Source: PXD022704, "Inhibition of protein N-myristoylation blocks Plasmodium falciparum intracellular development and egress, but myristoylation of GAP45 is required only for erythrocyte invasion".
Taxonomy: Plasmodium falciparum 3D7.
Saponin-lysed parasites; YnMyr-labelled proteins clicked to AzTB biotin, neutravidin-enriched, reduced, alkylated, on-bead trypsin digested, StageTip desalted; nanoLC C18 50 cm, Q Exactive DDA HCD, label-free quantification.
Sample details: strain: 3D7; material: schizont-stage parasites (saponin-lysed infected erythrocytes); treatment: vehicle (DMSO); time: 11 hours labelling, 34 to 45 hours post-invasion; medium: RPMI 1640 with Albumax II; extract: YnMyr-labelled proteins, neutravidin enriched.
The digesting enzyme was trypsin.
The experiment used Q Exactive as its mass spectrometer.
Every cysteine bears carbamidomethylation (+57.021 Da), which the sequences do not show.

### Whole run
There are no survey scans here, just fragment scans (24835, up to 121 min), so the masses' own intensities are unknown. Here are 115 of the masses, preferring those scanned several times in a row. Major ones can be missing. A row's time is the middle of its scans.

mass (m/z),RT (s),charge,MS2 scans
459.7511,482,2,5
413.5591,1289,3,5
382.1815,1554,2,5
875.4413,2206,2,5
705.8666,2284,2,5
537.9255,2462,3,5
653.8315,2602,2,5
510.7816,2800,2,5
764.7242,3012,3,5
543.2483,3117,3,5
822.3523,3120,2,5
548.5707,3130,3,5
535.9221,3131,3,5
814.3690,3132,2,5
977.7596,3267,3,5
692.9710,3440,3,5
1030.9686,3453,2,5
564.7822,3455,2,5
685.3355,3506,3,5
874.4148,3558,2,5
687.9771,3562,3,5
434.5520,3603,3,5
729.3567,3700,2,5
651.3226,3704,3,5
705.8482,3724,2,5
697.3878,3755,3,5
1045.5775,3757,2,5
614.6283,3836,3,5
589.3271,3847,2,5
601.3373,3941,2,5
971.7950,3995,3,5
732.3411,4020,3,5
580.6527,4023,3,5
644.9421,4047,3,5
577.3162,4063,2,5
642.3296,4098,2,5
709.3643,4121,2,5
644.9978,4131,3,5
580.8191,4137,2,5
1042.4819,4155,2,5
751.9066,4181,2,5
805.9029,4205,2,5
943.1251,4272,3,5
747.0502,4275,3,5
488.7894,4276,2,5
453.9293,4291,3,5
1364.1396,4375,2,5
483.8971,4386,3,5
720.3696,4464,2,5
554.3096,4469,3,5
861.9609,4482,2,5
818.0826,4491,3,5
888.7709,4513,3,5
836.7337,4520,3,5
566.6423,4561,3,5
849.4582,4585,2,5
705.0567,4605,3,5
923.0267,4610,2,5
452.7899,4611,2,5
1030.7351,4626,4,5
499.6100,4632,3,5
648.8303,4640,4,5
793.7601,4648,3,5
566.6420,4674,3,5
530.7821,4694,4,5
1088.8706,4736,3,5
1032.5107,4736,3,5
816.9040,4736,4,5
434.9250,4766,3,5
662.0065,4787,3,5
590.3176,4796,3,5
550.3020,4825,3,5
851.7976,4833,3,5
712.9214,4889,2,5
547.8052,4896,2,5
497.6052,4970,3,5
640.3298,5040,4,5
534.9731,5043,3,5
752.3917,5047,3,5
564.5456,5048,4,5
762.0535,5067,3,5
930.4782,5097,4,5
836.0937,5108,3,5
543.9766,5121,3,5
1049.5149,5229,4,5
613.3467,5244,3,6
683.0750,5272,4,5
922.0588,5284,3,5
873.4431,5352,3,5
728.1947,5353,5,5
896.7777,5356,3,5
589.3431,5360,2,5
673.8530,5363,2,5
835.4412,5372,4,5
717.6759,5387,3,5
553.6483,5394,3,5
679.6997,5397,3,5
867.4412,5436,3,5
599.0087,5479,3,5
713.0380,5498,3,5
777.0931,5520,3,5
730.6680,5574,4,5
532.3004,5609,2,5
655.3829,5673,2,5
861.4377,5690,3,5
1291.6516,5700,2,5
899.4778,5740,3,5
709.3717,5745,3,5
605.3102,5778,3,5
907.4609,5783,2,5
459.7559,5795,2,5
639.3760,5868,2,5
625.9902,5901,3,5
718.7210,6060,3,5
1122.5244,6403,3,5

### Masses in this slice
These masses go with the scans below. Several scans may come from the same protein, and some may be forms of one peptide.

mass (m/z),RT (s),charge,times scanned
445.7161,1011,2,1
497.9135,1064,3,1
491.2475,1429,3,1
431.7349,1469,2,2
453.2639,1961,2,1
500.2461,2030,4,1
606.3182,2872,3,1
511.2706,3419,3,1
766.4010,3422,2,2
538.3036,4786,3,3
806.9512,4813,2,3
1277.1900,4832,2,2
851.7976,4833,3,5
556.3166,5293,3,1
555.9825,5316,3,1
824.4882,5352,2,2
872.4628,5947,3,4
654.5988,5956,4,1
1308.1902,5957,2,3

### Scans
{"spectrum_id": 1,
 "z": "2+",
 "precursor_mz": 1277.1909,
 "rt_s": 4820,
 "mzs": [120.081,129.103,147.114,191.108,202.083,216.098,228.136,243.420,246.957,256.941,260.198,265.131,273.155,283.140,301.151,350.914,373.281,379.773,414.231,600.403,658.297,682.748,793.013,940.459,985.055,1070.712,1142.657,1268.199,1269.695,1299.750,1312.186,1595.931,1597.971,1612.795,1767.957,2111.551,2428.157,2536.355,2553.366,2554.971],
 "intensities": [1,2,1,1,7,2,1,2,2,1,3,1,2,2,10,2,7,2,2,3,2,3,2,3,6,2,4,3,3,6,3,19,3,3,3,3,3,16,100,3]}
Proposed peptide: NSVIGDTVGDPLKDTSGPSLNILIK, probability 0.90
What each peak is: 129.103 y1-H2O; 147.114 y1; 202.083 b2; 260.198 y2; 273.155 a3; 283.140 b3-H2O; 301.151 b3; 373.281 y3; 414.231 b4; 600.403 y5; 1142.657 y11; 1268.199 parent-H2O^2+; 1595.931 y15; 1767.957 y17; 2553.366 parent

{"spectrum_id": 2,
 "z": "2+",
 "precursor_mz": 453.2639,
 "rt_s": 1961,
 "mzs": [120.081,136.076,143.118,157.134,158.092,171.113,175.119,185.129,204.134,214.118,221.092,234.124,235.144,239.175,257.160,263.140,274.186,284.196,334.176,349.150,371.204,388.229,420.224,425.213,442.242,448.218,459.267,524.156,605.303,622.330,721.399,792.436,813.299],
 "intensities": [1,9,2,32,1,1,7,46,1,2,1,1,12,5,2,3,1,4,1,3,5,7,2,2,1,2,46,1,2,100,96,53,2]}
Proposed peptide: IAVYANVR, probability 0.99
What each peak is: 136.076 immonium Y; 143.118 int. AV-CO; 157.134 a2; 158.092 y1-NH3; 171.113 int. AV; 175.119 y1; 185.129 b2; 214.118 int. NV; 235.144 int. VY-CO; 257.160 y2-NH3; 263.140 int. VY; 274.186 y2; 284.196 b3; 334.176 int. AVY; 349.150 int. YAN; 371.204 y3-NH3; 388.229 y3; 442.242 y4-NH3; 448.218 int. VYAN; 459.267 y4; 605.303 y5-NH3; 622.330 y5; 721.399 y6; 792.436 y7

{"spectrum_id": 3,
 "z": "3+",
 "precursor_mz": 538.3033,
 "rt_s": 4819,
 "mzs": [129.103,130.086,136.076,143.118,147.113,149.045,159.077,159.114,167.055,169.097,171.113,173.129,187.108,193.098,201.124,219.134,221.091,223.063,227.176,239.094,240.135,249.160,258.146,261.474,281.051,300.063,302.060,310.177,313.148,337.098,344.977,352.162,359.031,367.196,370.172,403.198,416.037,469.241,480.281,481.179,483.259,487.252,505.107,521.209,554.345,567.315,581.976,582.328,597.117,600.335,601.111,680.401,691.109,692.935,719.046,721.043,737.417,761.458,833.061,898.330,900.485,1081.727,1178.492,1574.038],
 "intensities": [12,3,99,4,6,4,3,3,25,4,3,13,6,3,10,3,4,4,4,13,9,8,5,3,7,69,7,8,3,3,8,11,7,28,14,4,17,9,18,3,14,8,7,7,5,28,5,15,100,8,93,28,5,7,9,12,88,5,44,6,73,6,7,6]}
Proposed peptide: VSAATGIIYGLSLGYK, probability 0.99
What each peak is: 129.103 y1-H2O; 130.086 y1-NH3; 136.076 immonium Y; 143.118 int. GI-CO; 147.113 y1; 159.077 int. SA; 159.114 a2; 169.097 b2-H2O; 171.113 int. GI; 173.129 int. LS-CO; 187.108 b2; 193.098 int. YG-CO; 201.124 int. LS; 221.091 int. YG; 227.176 int. II; 240.135 b3-H2O; 258.146 b3; 310.177 y2; 367.196 y3; 469.241 b6-H2O; 480.281 y4; 487.252 b6; 567.315 y5; 582.328 b7-H2O; 600.335 b7; 680.401 y6; 737.417 y7; 900.485 y8

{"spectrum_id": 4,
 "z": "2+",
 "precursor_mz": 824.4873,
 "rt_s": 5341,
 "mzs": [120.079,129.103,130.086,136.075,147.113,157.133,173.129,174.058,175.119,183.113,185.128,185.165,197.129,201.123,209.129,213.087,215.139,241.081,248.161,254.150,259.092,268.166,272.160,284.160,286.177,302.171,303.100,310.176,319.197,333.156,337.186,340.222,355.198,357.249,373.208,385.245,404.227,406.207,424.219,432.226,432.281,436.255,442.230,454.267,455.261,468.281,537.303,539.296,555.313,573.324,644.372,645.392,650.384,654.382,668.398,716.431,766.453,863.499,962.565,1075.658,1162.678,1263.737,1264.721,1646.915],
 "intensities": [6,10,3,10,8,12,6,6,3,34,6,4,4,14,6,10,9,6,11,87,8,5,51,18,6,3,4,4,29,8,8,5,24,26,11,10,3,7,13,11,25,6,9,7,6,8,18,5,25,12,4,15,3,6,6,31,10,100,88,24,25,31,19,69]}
Proposed peptide: LSAITSLVFANVIATK, probability 0.99
What each peak is: 120.079 immonium F; 129.103 y1-H2O; 130.086 y1-NH3; 147.113 y1; 157.133 int. AI-CO; 173.129 a2; 183.113 b2-H2O; 185.128 int. AI; 197.129 int. IT-H2O; 201.123 b2; 215.139 int. IT; 248.161 y2; 254.150 b3-H2O; 268.166 int. AIT-H2O; 272.160 b3; 286.177 int. AIT; 302.171 y3-NH3; 319.197 y3; 333.156 int. FAN; 357.249 a4; 373.208 int. SAIT; 385.245 b4; 432.226 int. VFAN; 432.281 y4; 468.281 b5-H2O; 555.313 b6-H2O; 573.324 b6; 645.392 y6; 668.398 b7-H2O; 716.431 y7; 863.499 y8; 962.565 y9; 1075.658 y10; 1162.678 y11; 1263.737 y12

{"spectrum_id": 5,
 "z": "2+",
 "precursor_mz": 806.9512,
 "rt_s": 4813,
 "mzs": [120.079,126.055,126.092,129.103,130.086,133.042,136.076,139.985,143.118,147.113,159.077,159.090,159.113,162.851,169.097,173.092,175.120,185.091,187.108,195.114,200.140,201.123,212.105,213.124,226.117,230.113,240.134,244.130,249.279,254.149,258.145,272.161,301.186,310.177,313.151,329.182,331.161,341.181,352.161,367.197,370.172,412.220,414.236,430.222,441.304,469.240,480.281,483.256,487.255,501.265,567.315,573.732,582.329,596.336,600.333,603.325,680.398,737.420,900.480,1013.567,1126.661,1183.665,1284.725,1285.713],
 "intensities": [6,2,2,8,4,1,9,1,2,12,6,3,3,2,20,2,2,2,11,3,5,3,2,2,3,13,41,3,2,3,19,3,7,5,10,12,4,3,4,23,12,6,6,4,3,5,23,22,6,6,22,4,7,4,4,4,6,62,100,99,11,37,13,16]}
Same neutral mass as scan 3, in a different charge state and at about the same time. The peaks in common include scan 3's y1, y2, y3, y4, y5, y6, y7 and y8.
Proposed peptide: VSAATGIIYGLSLGYK, probability 0.99
What each peak is: 129.103 y1-H2O; 130.086 y1-NH3; 136.076 immonium Y; 147.113 y1; 159.077 int. SA; 159.113 a2; 169.097 b2-H2O; 173.092 int. AT; 187.108 b2; 201.123 int. LS; 212.105 int. SAA-H2O; 226.117 int. AAT-H2O; 230.113 int. SAA; 240.134 b3-H2O; 244.130 int. AAT; 254.149 int. TGI-H2O; 258.145 b3; 272.161 int. TGI; 301.186 a4; 310.177 y2; 329.182 b4; 331.161 int. SAAT; 367.197 y3; 412.220 b5-H2O; 469.240 b6-H2O; 480.281 y4; 487.255 b6; 567.315 y5; 582.329 b7-H2O; 600.333 b7; 680.398 y6; 737.420 y7; 900.480 y8; 1013.567 y9; 1126.661 y10; 1183.665 y11; 1284.725 y12; 1285.713 b14-H2O

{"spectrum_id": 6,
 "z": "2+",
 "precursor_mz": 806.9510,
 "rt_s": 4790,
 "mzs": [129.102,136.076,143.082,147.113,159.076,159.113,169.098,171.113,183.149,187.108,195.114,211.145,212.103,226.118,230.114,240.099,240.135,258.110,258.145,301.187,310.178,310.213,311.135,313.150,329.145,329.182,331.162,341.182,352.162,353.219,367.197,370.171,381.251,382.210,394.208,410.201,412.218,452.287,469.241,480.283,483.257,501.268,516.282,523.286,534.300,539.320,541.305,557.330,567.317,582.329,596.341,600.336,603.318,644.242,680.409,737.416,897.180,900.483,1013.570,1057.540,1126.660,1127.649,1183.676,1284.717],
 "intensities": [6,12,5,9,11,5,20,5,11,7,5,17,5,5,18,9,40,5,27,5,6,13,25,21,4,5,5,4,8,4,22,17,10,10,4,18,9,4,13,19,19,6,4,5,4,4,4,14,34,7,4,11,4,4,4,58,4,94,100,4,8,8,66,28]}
The same precursor as scan 5 and at about the same time. Recurring here: scan 5's y5, y6, y7, y8, y9, y10, y11 and y12.
Proposed peptide: VSAATGIIYGLSLGYK, probability 0.99
What each peak is: 129.102 y1-H2O; 136.076 immonium Y; 143.082 int. AA; 147.113 y1; 159.076 int. SA; 159.113 a2; 169.098 b2-H2O; 171.113 int. GI; 187.108 b2; 212.103 int. SAA-H2O; 230.114 int. SAA; 240.135 b3-H2O; 258.145 b3; 301.187 a4; 310.178 y2; 329.182 b4; 331.162 int. SAAT; 367.197 y3; 412.218 b5-H2O; 469.241 b6-H2O; 480.283 y4; 567.317 y5; 582.329 b7-H2O; 600.336 b7; 680.409 y6; 737.416 y7; 900.483 y8; 1013.570 y9; 1126.660 y10; 1183.676 y11; 1284.717 y12

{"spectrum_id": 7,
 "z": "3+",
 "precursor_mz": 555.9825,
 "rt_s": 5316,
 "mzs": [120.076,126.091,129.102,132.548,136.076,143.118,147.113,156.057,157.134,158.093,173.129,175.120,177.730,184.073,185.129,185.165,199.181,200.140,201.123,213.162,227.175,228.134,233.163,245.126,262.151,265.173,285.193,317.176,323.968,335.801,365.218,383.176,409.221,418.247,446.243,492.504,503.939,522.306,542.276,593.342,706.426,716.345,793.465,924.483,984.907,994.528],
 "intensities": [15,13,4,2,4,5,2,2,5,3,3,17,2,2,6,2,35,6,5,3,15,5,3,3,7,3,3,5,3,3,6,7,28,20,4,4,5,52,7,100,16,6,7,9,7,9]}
Proposed peptide: IIAGFGLGGSSIALFSR, probability 0.99
What each peak is: 157.134 int. IA-CO; 158.093 y1-NH3; 173.129 int. SI-CO; 175.120 y1; 185.129 int. IA; 199.181 a2; 201.123 int. SI; 227.175 b2; 228.134 int. GLG; 245.126 y2-NH3; 262.151 y2; 409.221 y3; 522.306 y4; 593.342 y5; 706.426 y6; 793.465 y7; 994.528 y10

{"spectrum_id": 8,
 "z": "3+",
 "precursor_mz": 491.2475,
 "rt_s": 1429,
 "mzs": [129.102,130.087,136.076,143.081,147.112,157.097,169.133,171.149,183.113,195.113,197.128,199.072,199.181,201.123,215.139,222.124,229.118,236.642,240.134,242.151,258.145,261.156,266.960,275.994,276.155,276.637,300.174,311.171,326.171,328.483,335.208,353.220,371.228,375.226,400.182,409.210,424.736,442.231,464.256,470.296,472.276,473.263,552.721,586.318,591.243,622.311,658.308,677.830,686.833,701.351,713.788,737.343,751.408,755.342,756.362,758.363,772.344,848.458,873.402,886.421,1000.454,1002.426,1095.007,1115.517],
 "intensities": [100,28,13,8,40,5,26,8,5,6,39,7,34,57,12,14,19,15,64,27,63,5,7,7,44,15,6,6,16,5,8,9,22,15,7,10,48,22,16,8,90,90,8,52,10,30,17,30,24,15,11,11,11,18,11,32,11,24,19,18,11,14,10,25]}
Proposed peptide: VEKLEDGDNPVEK, probability 0.99
What each peak is: 129.102 y1-H2O; 130.087 y1-NH3; 147.112 y1; 169.133 int. PV-CO; 197.128 int. PV; 201.123 a2; 229.118 b2; 236.642 y4^2+; 258.145 y2-H2O; 276.155 y2; 300.174 b5^2+; 311.171 int. NPV; 326.171 int. PVE; 353.220 int. EKL-H2O; 371.228 int. EKL; 375.226 y3; 470.296 b4; 472.276 y4; 586.318 y5; 622.311 y11^2+; 677.830 y12-H2O^2+; 686.833 y12^2+; 701.351 y6; 758.363 y7; 873.402 y8; 886.421 b8; 1000.454 b9; 1002.426 y9; 1115.517 y10

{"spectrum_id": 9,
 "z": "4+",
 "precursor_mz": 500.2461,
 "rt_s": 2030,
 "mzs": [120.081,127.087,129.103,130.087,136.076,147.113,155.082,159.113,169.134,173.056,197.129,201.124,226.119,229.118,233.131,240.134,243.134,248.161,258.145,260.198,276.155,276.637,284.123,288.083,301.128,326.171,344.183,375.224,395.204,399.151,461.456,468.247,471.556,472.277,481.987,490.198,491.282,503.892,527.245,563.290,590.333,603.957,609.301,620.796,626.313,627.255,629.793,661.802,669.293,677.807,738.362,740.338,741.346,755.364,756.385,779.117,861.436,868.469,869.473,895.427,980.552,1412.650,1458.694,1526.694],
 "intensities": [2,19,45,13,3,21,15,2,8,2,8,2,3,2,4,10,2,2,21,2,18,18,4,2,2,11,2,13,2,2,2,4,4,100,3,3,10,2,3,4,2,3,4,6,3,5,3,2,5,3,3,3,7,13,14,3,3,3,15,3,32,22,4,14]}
Compared with scan 8, the neutral mass is about 526.23 Da heavier. The peaks in common include that scan's y1, y2, y3 and y4. Moved by the same mass, divided by the ion's charge: that scan's b2 to 755.364 (b7 here), b5^2+ to 563.290 (b10^2+ here), b8 to 1412.650 (b13 here), b9 to 1526.694 (b14 here).
Proposed peptide: GPEDKVEKLEDGDNPVEK, probability 0.99
What each peak is: 127.087 a2; 129.103 y1-H2O; 130.087 y1-NH3; 147.113 y1; 155.082 b2; 169.134 int. PV-CO; 173.056 int. DG; 197.129 int. PV; 201.124 int. VE-CO; 229.118 int. VE; 243.134 int. LE; 258.145 y2-H2O; 276.155 y2; 284.123 b3; 288.083 int. DGD; 326.171 int. PVE; 375.224 y3; 399.151 b4; 471.556 b13^3+; 472.277 y4; 527.245 b5; 563.290 b10^2+; 626.313 b6; 741.346 y7-NH3; 755.364 b7; 1412.650 b13; 1526.694 b14

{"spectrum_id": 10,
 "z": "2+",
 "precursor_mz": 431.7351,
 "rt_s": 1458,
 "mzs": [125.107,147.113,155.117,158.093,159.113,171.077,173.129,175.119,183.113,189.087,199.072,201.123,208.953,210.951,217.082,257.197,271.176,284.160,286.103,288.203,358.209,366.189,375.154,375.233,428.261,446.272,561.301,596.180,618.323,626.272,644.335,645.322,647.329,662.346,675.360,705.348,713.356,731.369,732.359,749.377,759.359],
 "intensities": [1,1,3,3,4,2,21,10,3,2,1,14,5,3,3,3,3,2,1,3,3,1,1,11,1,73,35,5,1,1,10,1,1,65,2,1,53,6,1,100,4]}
Proposed peptide: ISTDASLR, probability 0.99
What each peak is: 158.093 y1-NH3; 171.077 int. ST-H2O; 173.129 a2; 175.119 y1; 183.113 b2-H2O; 189.087 int. ST; 199.072 int. TD-H2O; 201.123 b2; 217.082 int. TD; 271.176 y2-NH3; 284.160 b3-H2O; 288.203 y2; 358.209 y3-NH3; 366.189 y7-H2O^2+; 375.154 int. STDA; 375.233 y3; 428.261 y4-H2O; 446.272 y4; 561.301 y5; 644.335 y6-H2O; 645.322 y6-NH3; 662.346 y6; 731.369 y7-H2O; 732.359 y7-NH3; 749.377 y7

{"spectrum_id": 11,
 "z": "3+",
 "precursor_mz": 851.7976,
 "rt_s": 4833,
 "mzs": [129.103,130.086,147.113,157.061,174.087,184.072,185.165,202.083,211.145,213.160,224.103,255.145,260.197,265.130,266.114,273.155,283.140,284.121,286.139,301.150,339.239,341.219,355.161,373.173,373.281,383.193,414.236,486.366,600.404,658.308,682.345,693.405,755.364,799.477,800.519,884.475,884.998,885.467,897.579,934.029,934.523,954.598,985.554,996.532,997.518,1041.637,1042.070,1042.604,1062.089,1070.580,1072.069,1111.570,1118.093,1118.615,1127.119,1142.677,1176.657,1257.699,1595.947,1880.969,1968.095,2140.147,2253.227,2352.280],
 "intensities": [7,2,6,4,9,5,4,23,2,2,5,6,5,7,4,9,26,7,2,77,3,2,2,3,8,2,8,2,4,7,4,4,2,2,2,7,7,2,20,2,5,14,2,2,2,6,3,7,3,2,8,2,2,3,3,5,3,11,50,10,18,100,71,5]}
The same neutral mass as scan 1, in a different charge state and at about the same time. The peaks in common include scan 1's b3, b4, y1, y2, y3, y5, y11 and y15.
Proposed peptide: NSVIGDTVGDPLKDTSGPSLNILIK, probability 0.99
What each peak is: 129.103 y1-H2O; 130.086 y1-NH3; 147.113 y1; 174.087 a2; 184.072 b2-H2O; 185.165 int. VI-CO; 202.083 b2; 211.145 int. PL; 213.160 int. VI; 260.197 y2; 273.155 a3; 283.140 b3-H2O; 284.121 b3-NH3; 286.139 int. IGD; 301.150 b3; 339.239 int. PLK; 341.219 int. LNI; 373.173 int. GDTV; 373.281 y3; 383.193 int. GDPL; 414.236 b4; 486.366 y4; 600.404 y5; 693.405 y13^2+; 800.519 y7; 897.579 y8; 934.029 y18^2+; 954.598 y9; 1041.637 y10; 1042.070 y20^2+; 1070.580 y21^2+; 1118.615 y22-NH3^2+; 1127.119 y22^2+; 1142.677 y11; 1176.657 y23^2+; 1257.699 y12; 1595.947 y15; 1968.095 y19; 2140.147 y21; 2253.227 y22; 2352.280 y23

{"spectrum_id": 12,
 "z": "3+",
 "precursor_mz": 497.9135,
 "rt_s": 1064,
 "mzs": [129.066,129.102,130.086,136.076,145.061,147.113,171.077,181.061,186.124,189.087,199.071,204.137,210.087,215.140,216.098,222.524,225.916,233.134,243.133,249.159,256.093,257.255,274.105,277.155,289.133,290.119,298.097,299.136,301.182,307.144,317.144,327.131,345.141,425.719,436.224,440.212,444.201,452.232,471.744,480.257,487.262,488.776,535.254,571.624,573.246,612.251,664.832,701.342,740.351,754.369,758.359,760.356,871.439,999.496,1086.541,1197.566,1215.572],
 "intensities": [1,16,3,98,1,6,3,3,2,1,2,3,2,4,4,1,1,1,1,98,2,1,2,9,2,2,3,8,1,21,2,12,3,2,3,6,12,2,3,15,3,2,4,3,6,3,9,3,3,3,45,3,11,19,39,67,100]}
Proposed peptide: YIESGALGKEHCK, probability 0.99
What each peak is: 129.066 int. GA; 129.102 y1-H2O; 130.086 y1-NH3; 136.076 immonium Y; 145.061 int. SG; 147.113 y1; 186.124 int. GK; 215.140 int. IE-CO; 216.098 int. SGA; 243.133 int. IE; 249.159 a2; 256.093 int. ESG-H2O; 274.105 int. ESG; 277.155 b2; 289.133 y2-H2O; 290.119 y2-NH3; 298.097 int. HC; 307.144 y2; 345.141 int. ESGA; 436.224 y7^2+; 444.201 y3; 471.744 y8^2+; 535.254 y10-NH3^2+; 573.246 y4; 664.832 y12^2+; 701.342 y5; 740.351 y6-H2O; 758.359 y6; 871.439 y7; 999.496 y9; 1086.541 y10; 1197.566 y11-H2O; 1215.572 y11

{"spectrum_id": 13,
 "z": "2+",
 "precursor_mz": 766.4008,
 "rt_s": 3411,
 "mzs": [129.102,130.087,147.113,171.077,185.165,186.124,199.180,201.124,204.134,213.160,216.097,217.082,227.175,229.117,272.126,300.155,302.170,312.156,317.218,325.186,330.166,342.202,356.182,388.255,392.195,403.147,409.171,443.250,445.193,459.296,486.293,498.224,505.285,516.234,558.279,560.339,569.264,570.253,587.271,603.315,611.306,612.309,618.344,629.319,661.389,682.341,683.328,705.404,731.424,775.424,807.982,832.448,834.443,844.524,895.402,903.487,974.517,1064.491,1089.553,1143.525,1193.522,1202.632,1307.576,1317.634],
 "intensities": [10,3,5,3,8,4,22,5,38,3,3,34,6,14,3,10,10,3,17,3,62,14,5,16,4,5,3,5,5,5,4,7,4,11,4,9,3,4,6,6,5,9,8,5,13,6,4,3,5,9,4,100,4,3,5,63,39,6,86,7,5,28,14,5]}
Proposed peptide: TDILDAAGNTTAAIGK, probability 0.99
What each peak is: 129.102 y1-H2O; 130.087 y1-NH3; 147.113 y1; 186.124 y2-H2O; 201.124 int. DI-CO; 204.134 y2; 216.097 int. NT; 217.082 b2; 229.117 int. DI; 300.155 int. LDA; 302.170 a3; 312.156 b3-H2O; 317.218 y3; 330.166 b3; 342.202 int. DIL; 388.255 y4; 443.250 b4; 459.296 y5; 558.279 b5; 560.339 y6; 611.306 b6-H2O; 629.319 b6; 661.389 y7; 682.341 b7-H2O; 775.424 y8; 832.448 y9; 903.487 y10; 974.517 y11; 1089.553 y12; 1202.632 y13
Further peaks fit a co-eluting peptide: IINEDDESLLNMK/2 at m/z 767.38, with 227.175 b2; 392.195 y3; 834.443 y7; 1064.491 y9; 1307.576 y11

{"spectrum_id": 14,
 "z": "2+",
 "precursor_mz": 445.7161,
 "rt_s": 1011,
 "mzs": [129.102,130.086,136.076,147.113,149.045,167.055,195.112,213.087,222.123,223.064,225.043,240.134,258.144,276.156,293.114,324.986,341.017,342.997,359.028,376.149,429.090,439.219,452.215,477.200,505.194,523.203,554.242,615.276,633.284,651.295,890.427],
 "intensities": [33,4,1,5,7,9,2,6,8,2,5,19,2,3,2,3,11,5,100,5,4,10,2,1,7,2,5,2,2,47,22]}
Proposed peptide: [Gln->pyro-Glu]-QKPDYEK, probability 0.99
What each peak is: 129.102 y1-H2O; 130.086 y1-NH3; 136.076 immonium Y; 147.113 y1; 222.123 b2-H2O; 240.134 b2; 258.144 y2-H2O; 276.156 y2; 376.149 int. PDY; 439.219 y3; 452.215 b4; 505.194 int. PDYE; 554.242 y4; 615.276 b5; 633.284 y5-H2O; 651.295 y5; 890.427 parent

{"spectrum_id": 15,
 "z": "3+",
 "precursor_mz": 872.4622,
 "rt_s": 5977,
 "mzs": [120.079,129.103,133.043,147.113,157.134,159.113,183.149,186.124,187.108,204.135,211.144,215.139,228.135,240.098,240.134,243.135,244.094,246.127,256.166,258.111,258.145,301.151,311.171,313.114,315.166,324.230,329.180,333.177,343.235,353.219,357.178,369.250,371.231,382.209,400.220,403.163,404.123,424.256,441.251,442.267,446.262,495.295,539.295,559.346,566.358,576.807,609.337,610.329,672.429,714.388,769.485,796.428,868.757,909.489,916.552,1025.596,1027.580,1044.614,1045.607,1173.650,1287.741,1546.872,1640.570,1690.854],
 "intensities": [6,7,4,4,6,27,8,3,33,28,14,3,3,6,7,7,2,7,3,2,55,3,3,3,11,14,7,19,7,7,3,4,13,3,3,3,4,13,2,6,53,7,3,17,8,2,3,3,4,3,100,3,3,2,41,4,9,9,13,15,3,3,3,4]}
Proposed peptide: SVAIAANSVLNECLEQFPLILEGK, probability 0.99
What each peak is: 120.079 immonium F; 129.103 y1-H2O; 133.043 immonium C(cam); 147.113 y1; 159.113 a2; 183.149 int. PL-CO; 186.124 y2-H2O; 187.108 b2; 204.135 y2; 211.144 int. PL; 215.139 int. LE-CO; 228.135 int. LN; 240.098 int. EQ-H2O; 240.134 b3-H2O; 243.135 int. LE; 244.094 int. NE; 256.166 int. AIA; 258.111 int. EQ; 258.145 b3; 301.151 int. NSV; 315.166 y3-H2O; 324.230 int. PLI; 333.177 y3; 343.235 a4; 353.219 b4-H2O; 357.178 int. LNE; 371.231 b4; 403.163 int. ECL; 404.123 int. NEC; 424.256 b5-H2O; 442.267 b5; 446.262 y4; 495.295 b6-H2O; 559.346 y5; 566.358 int. PLILE; 609.337 b7-H2O; 672.429 y6; 769.485 y7; 796.428 b9-NH3; 916.552 y8; 1027.580 y9-NH3; 1044.614 y9; 1173.650 y10

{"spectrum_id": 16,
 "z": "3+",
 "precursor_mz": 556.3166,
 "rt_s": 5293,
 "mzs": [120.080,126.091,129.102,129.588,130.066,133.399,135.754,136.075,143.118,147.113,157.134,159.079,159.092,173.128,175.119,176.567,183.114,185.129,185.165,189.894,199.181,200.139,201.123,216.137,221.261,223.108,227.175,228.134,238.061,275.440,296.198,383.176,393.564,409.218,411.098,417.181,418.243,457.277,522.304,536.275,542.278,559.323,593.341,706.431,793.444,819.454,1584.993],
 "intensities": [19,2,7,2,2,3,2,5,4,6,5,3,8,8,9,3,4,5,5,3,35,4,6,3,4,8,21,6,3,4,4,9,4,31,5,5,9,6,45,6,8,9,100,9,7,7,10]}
Proposed peptide: IIAGFGLGGSSIALFSR as its M+1 isotope, probability 0.99
What each peak is: 120.080 immonium F; 157.134 int. IA-CO; 173.128 int. SI-CO; 175.119 y1; 183.114 int. SI-H2O; 185.129 int. IA; 199.181 a2; 201.123 int. SI; 227.175 b2; 228.134 int. GLG; 409.218 y3; 522.304 y4; 559.323 b6; 593.341 y5; 706.431 y6

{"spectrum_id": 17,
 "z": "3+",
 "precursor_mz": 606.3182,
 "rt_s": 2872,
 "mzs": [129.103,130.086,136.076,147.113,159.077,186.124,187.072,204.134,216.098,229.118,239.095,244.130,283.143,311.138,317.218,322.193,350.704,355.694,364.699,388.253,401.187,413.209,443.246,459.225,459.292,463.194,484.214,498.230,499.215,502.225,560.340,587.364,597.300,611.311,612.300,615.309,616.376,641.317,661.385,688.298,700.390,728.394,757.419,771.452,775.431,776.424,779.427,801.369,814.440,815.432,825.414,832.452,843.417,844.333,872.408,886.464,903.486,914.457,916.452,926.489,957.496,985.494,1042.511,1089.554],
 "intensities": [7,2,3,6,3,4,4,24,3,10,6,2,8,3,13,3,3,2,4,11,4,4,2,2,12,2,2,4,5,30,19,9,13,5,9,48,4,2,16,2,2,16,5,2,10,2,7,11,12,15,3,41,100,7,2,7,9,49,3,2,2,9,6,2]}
Against scan 13, the neutral mass is about 285.15 Da heavier. The peaks in common include scan 13's y4, y5, y6, y7, y8, y9, y10 and y12. Moved by the same mass: scan 13's b2 to 502.225 (b4 here), b3 to 615.309 (b5 here), b4 to 728.394 (b6 here), b5 to 843.417 (b7 here), b6 to 914.457 (b8 here).
Proposed peptide: ERTDILDAAGNTTAAIGK, probability 0.99
What each peak is: 129.103 y1-H2O; 130.086 y1-NH3; 147.113 y1; 159.077 int. DA-CO; 186.124 y2-H2O; 187.072 int. DA; 204.134 y2; 216.098 int. NT; 229.118 int. DI; 244.130 int. TAA; 317.218 y3; 322.193 y7-H2O^2+; 355.694 b6-H2O^2+; 364.699 b6^2+; 388.253 y4; 413.209 b7-H2O^2+; 443.246 y10-H2O^2+; 459.292 y5; 484.214 b4-H2O; 502.225 b4; 560.340 y6; 597.300 b5-H2O; 615.309 b5; 661.385 y7; 728.394 b6; 757.419 y8-H2O; 775.431 y8; 814.440 y9-H2O; 815.432 y9-NH3; 825.414 b7-H2O; 832.452 y9; 843.417 b7; 886.464 y10-NH3; 903.486 y10; 914.457 b8; 957.496 y11-NH3; 985.494 b9; 1042.511 b10; 1089.554 y12

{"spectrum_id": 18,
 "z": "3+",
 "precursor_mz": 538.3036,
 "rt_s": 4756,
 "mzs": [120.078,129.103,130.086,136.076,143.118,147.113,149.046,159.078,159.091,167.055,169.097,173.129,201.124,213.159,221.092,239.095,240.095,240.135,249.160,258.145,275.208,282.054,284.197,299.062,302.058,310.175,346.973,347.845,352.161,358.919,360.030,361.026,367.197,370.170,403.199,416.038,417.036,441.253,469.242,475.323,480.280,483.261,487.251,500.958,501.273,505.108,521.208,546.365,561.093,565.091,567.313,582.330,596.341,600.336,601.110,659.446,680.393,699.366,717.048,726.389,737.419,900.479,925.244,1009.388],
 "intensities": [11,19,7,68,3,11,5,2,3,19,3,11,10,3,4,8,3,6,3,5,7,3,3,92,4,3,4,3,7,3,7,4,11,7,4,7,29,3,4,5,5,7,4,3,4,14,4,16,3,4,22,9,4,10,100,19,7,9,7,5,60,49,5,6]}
The same precursor as scan 3. Recurring here: scan 3's y1, y2, y3, y4, y5, y6, y7 and y8.
Proposed peptide: VSAATGIIYGLSLGYK, probability 0.99
What each peak is: 129.103 y1-H2O; 130.086 y1-NH3; 136.076 immonium Y; 147.113 y1; 169.097 b2-H2O; 240.135 b3-H2O; 258.145 b3; 284.197 int. GII; 310.175 y2; 367.197 y3; 469.242 b6-H2O; 480.280 y4; 487.251 b6; 567.313 y5; 582.330 b7-H2O; 600.336 b7; 680.393 y6; 737.419 y7; 900.479 y8

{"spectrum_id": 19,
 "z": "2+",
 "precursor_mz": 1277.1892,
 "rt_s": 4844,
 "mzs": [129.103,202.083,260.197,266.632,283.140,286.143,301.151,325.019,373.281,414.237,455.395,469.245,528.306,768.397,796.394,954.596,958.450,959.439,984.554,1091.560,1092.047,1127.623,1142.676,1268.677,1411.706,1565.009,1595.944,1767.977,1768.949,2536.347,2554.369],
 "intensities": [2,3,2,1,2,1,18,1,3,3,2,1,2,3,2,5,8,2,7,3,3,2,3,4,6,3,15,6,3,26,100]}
Same precursor as scan 1 and at about the same time. Recurring here: that scan's b2, b3, b4, y2, y3, y11, y15 and y17.
Proposed peptide: NSVIGDTVGDPLKDTSGPSLNILIK, probability 0.90
What each peak is: 129.103 y1-H2O; 202.083 b2; 260.197 y2; 283.140 b3-H2O; 286.143 int. IGD; 301.151 b3; 373.281 y3; 414.237 b4; 768.397 b8-H2O; 954.596 y9; 958.450 b10; 984.554 y19^2+; 1142.676 y11; 1268.677 parent-NH3^2+; 1411.706 b14; 1595.944 y15; 1767.977 y17

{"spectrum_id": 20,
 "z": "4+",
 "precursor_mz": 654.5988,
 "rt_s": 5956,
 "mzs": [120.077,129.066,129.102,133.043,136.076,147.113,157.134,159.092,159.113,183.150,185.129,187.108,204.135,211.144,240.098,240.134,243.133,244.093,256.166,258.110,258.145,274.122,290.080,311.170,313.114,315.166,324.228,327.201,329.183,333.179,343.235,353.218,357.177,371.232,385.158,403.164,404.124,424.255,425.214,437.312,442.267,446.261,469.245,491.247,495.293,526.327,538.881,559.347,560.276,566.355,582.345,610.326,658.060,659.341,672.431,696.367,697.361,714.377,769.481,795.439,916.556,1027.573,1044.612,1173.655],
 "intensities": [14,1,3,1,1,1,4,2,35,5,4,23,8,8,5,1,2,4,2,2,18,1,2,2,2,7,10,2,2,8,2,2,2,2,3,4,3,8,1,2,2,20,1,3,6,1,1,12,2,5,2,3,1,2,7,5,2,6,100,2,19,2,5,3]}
The same neutral mass as scan 15, in a different charge state and at about the same time. Shared peaks include scan 15's y3, y4, y5, y6, y7, y8, y9 and y10.
Proposed peptide: SVAIAANSVLNECLEQFPLILEGK, probability 0.99
What each peak is: 129.102 y1-H2O; 133.043 immonium C(cam); 147.113 y1; 157.134 int. AI-CO; 159.113 a2; 183.150 int. PL-CO; 185.129 int. AI; 187.108 b2; 204.135 y2; 211.144 int. PL; 240.098 int. EQ-H2O; 240.134 b3-H2O; 243.133 int. LE; 244.093 int. NE; 256.166 int. AIA; 258.110 int. EQ; 258.145 b3; 274.122 int. CL; 290.080 int. EC; 315.166 y3-H2O; 324.228 int. PLI; 327.201 int. VLN; 333.179 y3; 343.235 a4; 353.218 b4-H2O; 357.177 int. LNE; 371.232 b4; 385.158 int. ECL-H2O; 403.164 int. ECL; 404.124 int. NEC; 424.255 b5-H2O; 437.312 int. PLIL; 442.267 b5; 446.261 y4; 495.293 b6-H2O; 559.347 y5; 566.355 int. PLILE; 610.326 b7-NH3; 672.431 y6; 696.367 b8-H2O; 697.361 b8-NH3; 714.377 b8; 769.481 y7; 795.439 b9-H2O; 916.556 y8; 1027.573 y9-NH3; 1044.612 y9; 1173.655 y10

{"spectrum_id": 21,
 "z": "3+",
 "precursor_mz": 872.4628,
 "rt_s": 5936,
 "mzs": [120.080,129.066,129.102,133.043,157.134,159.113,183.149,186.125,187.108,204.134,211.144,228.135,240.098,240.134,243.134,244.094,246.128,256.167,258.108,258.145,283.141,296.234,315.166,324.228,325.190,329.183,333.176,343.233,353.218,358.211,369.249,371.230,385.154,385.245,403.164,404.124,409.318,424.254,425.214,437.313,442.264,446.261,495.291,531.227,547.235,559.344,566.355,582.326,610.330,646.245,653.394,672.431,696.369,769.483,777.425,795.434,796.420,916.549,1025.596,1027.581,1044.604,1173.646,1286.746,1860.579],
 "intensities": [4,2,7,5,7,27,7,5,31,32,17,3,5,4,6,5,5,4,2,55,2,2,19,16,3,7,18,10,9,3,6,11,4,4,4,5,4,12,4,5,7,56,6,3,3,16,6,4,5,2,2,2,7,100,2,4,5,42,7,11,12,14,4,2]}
The same neutral mass as scan 20, at another charge and at about the same time. Shared peaks include scan 20's y3, y4, y5, y6, y7, y8, y9 and y10.
Proposed peptide: SVAIAANSVLNECLEQFPLILEGK, probability 0.99
What each peak is: 120.080 immonium F; 129.102 y1-H2O; 133.043 immonium C(cam); 159.113 a2; 183.149 int. PL-CO; 186.125 y2-H2O; 187.108 b2; 204.134 y2; 211.144 int. PL; 228.135 int. LN; 240.098 int. EQ-H2O; 240.134 b3-H2O; 243.134 int. LE; 244.094 int. NE; 256.167 int. AIA; 258.108 int. EQ; 258.145 b3; 315.166 y3-H2O; 324.228 int. PLI; 333.176 y3; 343.233 a4; 353.218 b4-H2O; 358.211 int. FPL; 371.230 b4; 385.154 int. ECL-H2O; 385.245 y7^2+; 403.164 int. ECL; 404.124 int. NEC; 424.254 b5-H2O; 437.313 int. PLIL; 442.264 b5; 446.261 y4; 495.291 b6-H2O; 531.227 int. CLEQ; 559.344 y5; 566.355 int. PLILE; 672.431 y6; 696.369 b8-H2O; 769.483 y7; 795.434 b9-H2O; 796.420 b9-NH3; 916.549 y8; 1027.581 y9-NH3; 1044.604 y9; 1173.646 y10; 1286.746 y11

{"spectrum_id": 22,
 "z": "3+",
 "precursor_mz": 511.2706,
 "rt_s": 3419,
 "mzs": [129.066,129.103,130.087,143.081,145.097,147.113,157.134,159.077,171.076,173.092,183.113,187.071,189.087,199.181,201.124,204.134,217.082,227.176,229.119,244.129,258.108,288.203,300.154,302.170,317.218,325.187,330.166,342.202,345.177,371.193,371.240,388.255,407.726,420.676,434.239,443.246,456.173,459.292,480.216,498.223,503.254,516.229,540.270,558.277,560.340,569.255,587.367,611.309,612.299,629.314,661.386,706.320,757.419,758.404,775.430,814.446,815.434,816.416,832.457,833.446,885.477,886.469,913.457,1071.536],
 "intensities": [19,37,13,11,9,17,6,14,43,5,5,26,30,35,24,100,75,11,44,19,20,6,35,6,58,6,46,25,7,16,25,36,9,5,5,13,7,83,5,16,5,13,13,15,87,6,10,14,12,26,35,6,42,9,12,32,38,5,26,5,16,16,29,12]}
Same neutral mass as scan 13, in a different charge state and at about the same time. Shared peaks include scan 13's y2, y3, y4, y5, y6, y7, y8 and y9.
Proposed peptide: TDILDAAGNTTAAIGK, probability 0.99
What each peak is: 129.066 int. AG; 129.103 y1-H2O; 130.087 y1-NH3; 143.081 int. AA; 145.097 int. TA-CO; 147.113 y1; 159.077 int. DA-CO; 173.092 int. TA; 187.071 int. DA; 189.087 a2; 199.181 int. IL-CO; 201.124 int. DI-CO; 204.134 y2; 217.082 b2; 227.176 int. IL; 229.119 int. DI; 244.129 int. TAA; 258.108 int. DAA; 300.154 int. LDA; 302.170 a3; 317.218 y3; 330.166 b3; 342.202 int. DIL; 345.177 int. TTAA; 371.193 int. LDAA; 388.255 y4; 407.726 y9-H2O^2+; 443.246 b4; 459.292 y5; 540.270 b5-H2O; 558.277 b5; 560.340 y6; 611.309 b6-H2O; 629.314 b6; 661.386 y7; 757.419 y8-H2O; 758.404 y8-NH3; 775.430 y8; 814.446 y9-H2O; 832.457 y9; 885.477 y10-H2O; 886.469 y10-NH3; 1071.536 y12-H2O

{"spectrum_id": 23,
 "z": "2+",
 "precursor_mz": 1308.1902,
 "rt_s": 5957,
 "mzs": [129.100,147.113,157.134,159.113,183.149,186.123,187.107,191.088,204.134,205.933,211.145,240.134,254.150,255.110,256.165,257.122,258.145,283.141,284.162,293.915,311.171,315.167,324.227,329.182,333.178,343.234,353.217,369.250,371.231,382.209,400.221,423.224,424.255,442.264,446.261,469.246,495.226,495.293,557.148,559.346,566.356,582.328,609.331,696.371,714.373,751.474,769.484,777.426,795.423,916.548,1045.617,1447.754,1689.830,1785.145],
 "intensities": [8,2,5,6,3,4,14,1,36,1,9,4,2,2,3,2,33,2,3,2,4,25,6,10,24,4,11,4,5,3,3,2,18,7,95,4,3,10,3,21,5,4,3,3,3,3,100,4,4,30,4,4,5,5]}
The same neutral mass as scan 20, at another charge and at about the same time. The peaks in common include that scan's b8, y1, y2, y3, y4, y5, y7 and y8.
Proposed peptide: SVAIAANSVLNECLEQFPLILEGK, probability 0.99
What each peak is: 147.113 y1; 159.113 a2; 183.149 int. PL-CO; 186.123 y2-H2O; 187.107 b2; 204.134 y2; 211.145 int. PL; 240.134 b3-H2O; 256.165 int. AIA; 257.122 int. AAN; 258.145 b3; 315.167 y3-H2O; 324.227 int. PLI; 333.178 y3; 343.234 a4; 353.217 b4-H2O; 371.231 b4; 424.255 b5-H2O; 442.264 b5; 446.261 y4; 495.293 b6-H2O; 559.346 y5; 566.356 int. PLILE; 609.331 b7-H2O; 696.371 b8-H2O; 714.373 b8; 751.474 y7-H2O; 769.484 y7; 916.548 y8

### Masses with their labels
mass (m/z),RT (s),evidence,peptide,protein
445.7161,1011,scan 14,[Gln->pyro-Glu]-QKPDYEK,H(+)-exporting diphosphatase (Q8IKR1)
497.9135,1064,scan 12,YIESGALGKEHCK,H(+)-exporting diphosphatase (Q8IKR1)
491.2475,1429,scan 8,VEKLEDGDNPVEK,H(+)-exporting diphosphatase (Q8IKR1)
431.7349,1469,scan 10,ISTDASLR,H(+)-exporting diphosphatase (Q8IKR1)
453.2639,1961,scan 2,IAVYANVR,H(+)-exporting diphosphatase (Q8IKR1)
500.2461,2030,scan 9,GPEDKVEKLEDGDNPVEK,H(+)-exporting diphosphatase (Q8IKR1)
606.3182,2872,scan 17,ERTDILDAAGNTTAAIGK,H(+)-exporting diphosphatase (Q8IKR1)
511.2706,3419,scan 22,TDILDAAGNTTAAIGK,H(+)-exporting diphosphatase (Q8IKR1)
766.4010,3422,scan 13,TDILDAAGNTTAAIGK,H(+)-exporting diphosphatase (Q8IKR1)
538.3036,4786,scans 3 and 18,VSAATGIIYGLSLGYK,H(+)-exporting diphosphatase (Q8IKR1)
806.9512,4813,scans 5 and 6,VSAATGIIYGLSLGYK,H(+)-exporting diphosphatase (Q8IKR1)
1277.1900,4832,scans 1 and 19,NSVIGDTVGDPLKDTSGPSLNILIK,H(+)-exporting diphosphatase (Q8IKR1)
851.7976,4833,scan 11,NSVIGDTVGDPLKDTSGPSLNILIK,H(+)-exporting diphosphatase (Q8IKR1)
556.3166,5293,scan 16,IIAGFGLGGSSIALFSR as its M+1 isotope,H(+)-exporting diphosphatase (Q8IKR1)
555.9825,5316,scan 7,IIAGFGLGGSSIALFSR,H(+)-exporting diphosphatase (Q8IKR1)
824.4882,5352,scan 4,LSAITSLVFANVIATK,H(+)-exporting diphosphatase (Q8IKR1)
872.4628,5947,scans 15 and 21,SVAIAANSVLNECLEQFPLILEGK,H(+)-exporting diphosphatase (Q8IKR1)
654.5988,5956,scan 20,SVAIAANSVLNECLEQFPLILEGK,H(+)-exporting diphosphatase (Q8IKR1)
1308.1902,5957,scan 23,SVAIAANSVLNECLEQFPLILEGK,H(+)-exporting diphosphatase (Q8IKR1)

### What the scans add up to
- Scans 1, 2, 3, 4, 5, 6, 7, 8, 9, 10, 11, 12, 13, 14, 15, 16, 17, 18, 19, 20, 21, 22 and 23: 13 peptides of H(+)-exporting diphosphatase (PF3D7_1456800, Q8IKR1). These scans cover residues 33-50, 113-120, 179-195, 396-411, 478-495, 550-580, 584-591, 647-659 and 666-706 of its 717 residues.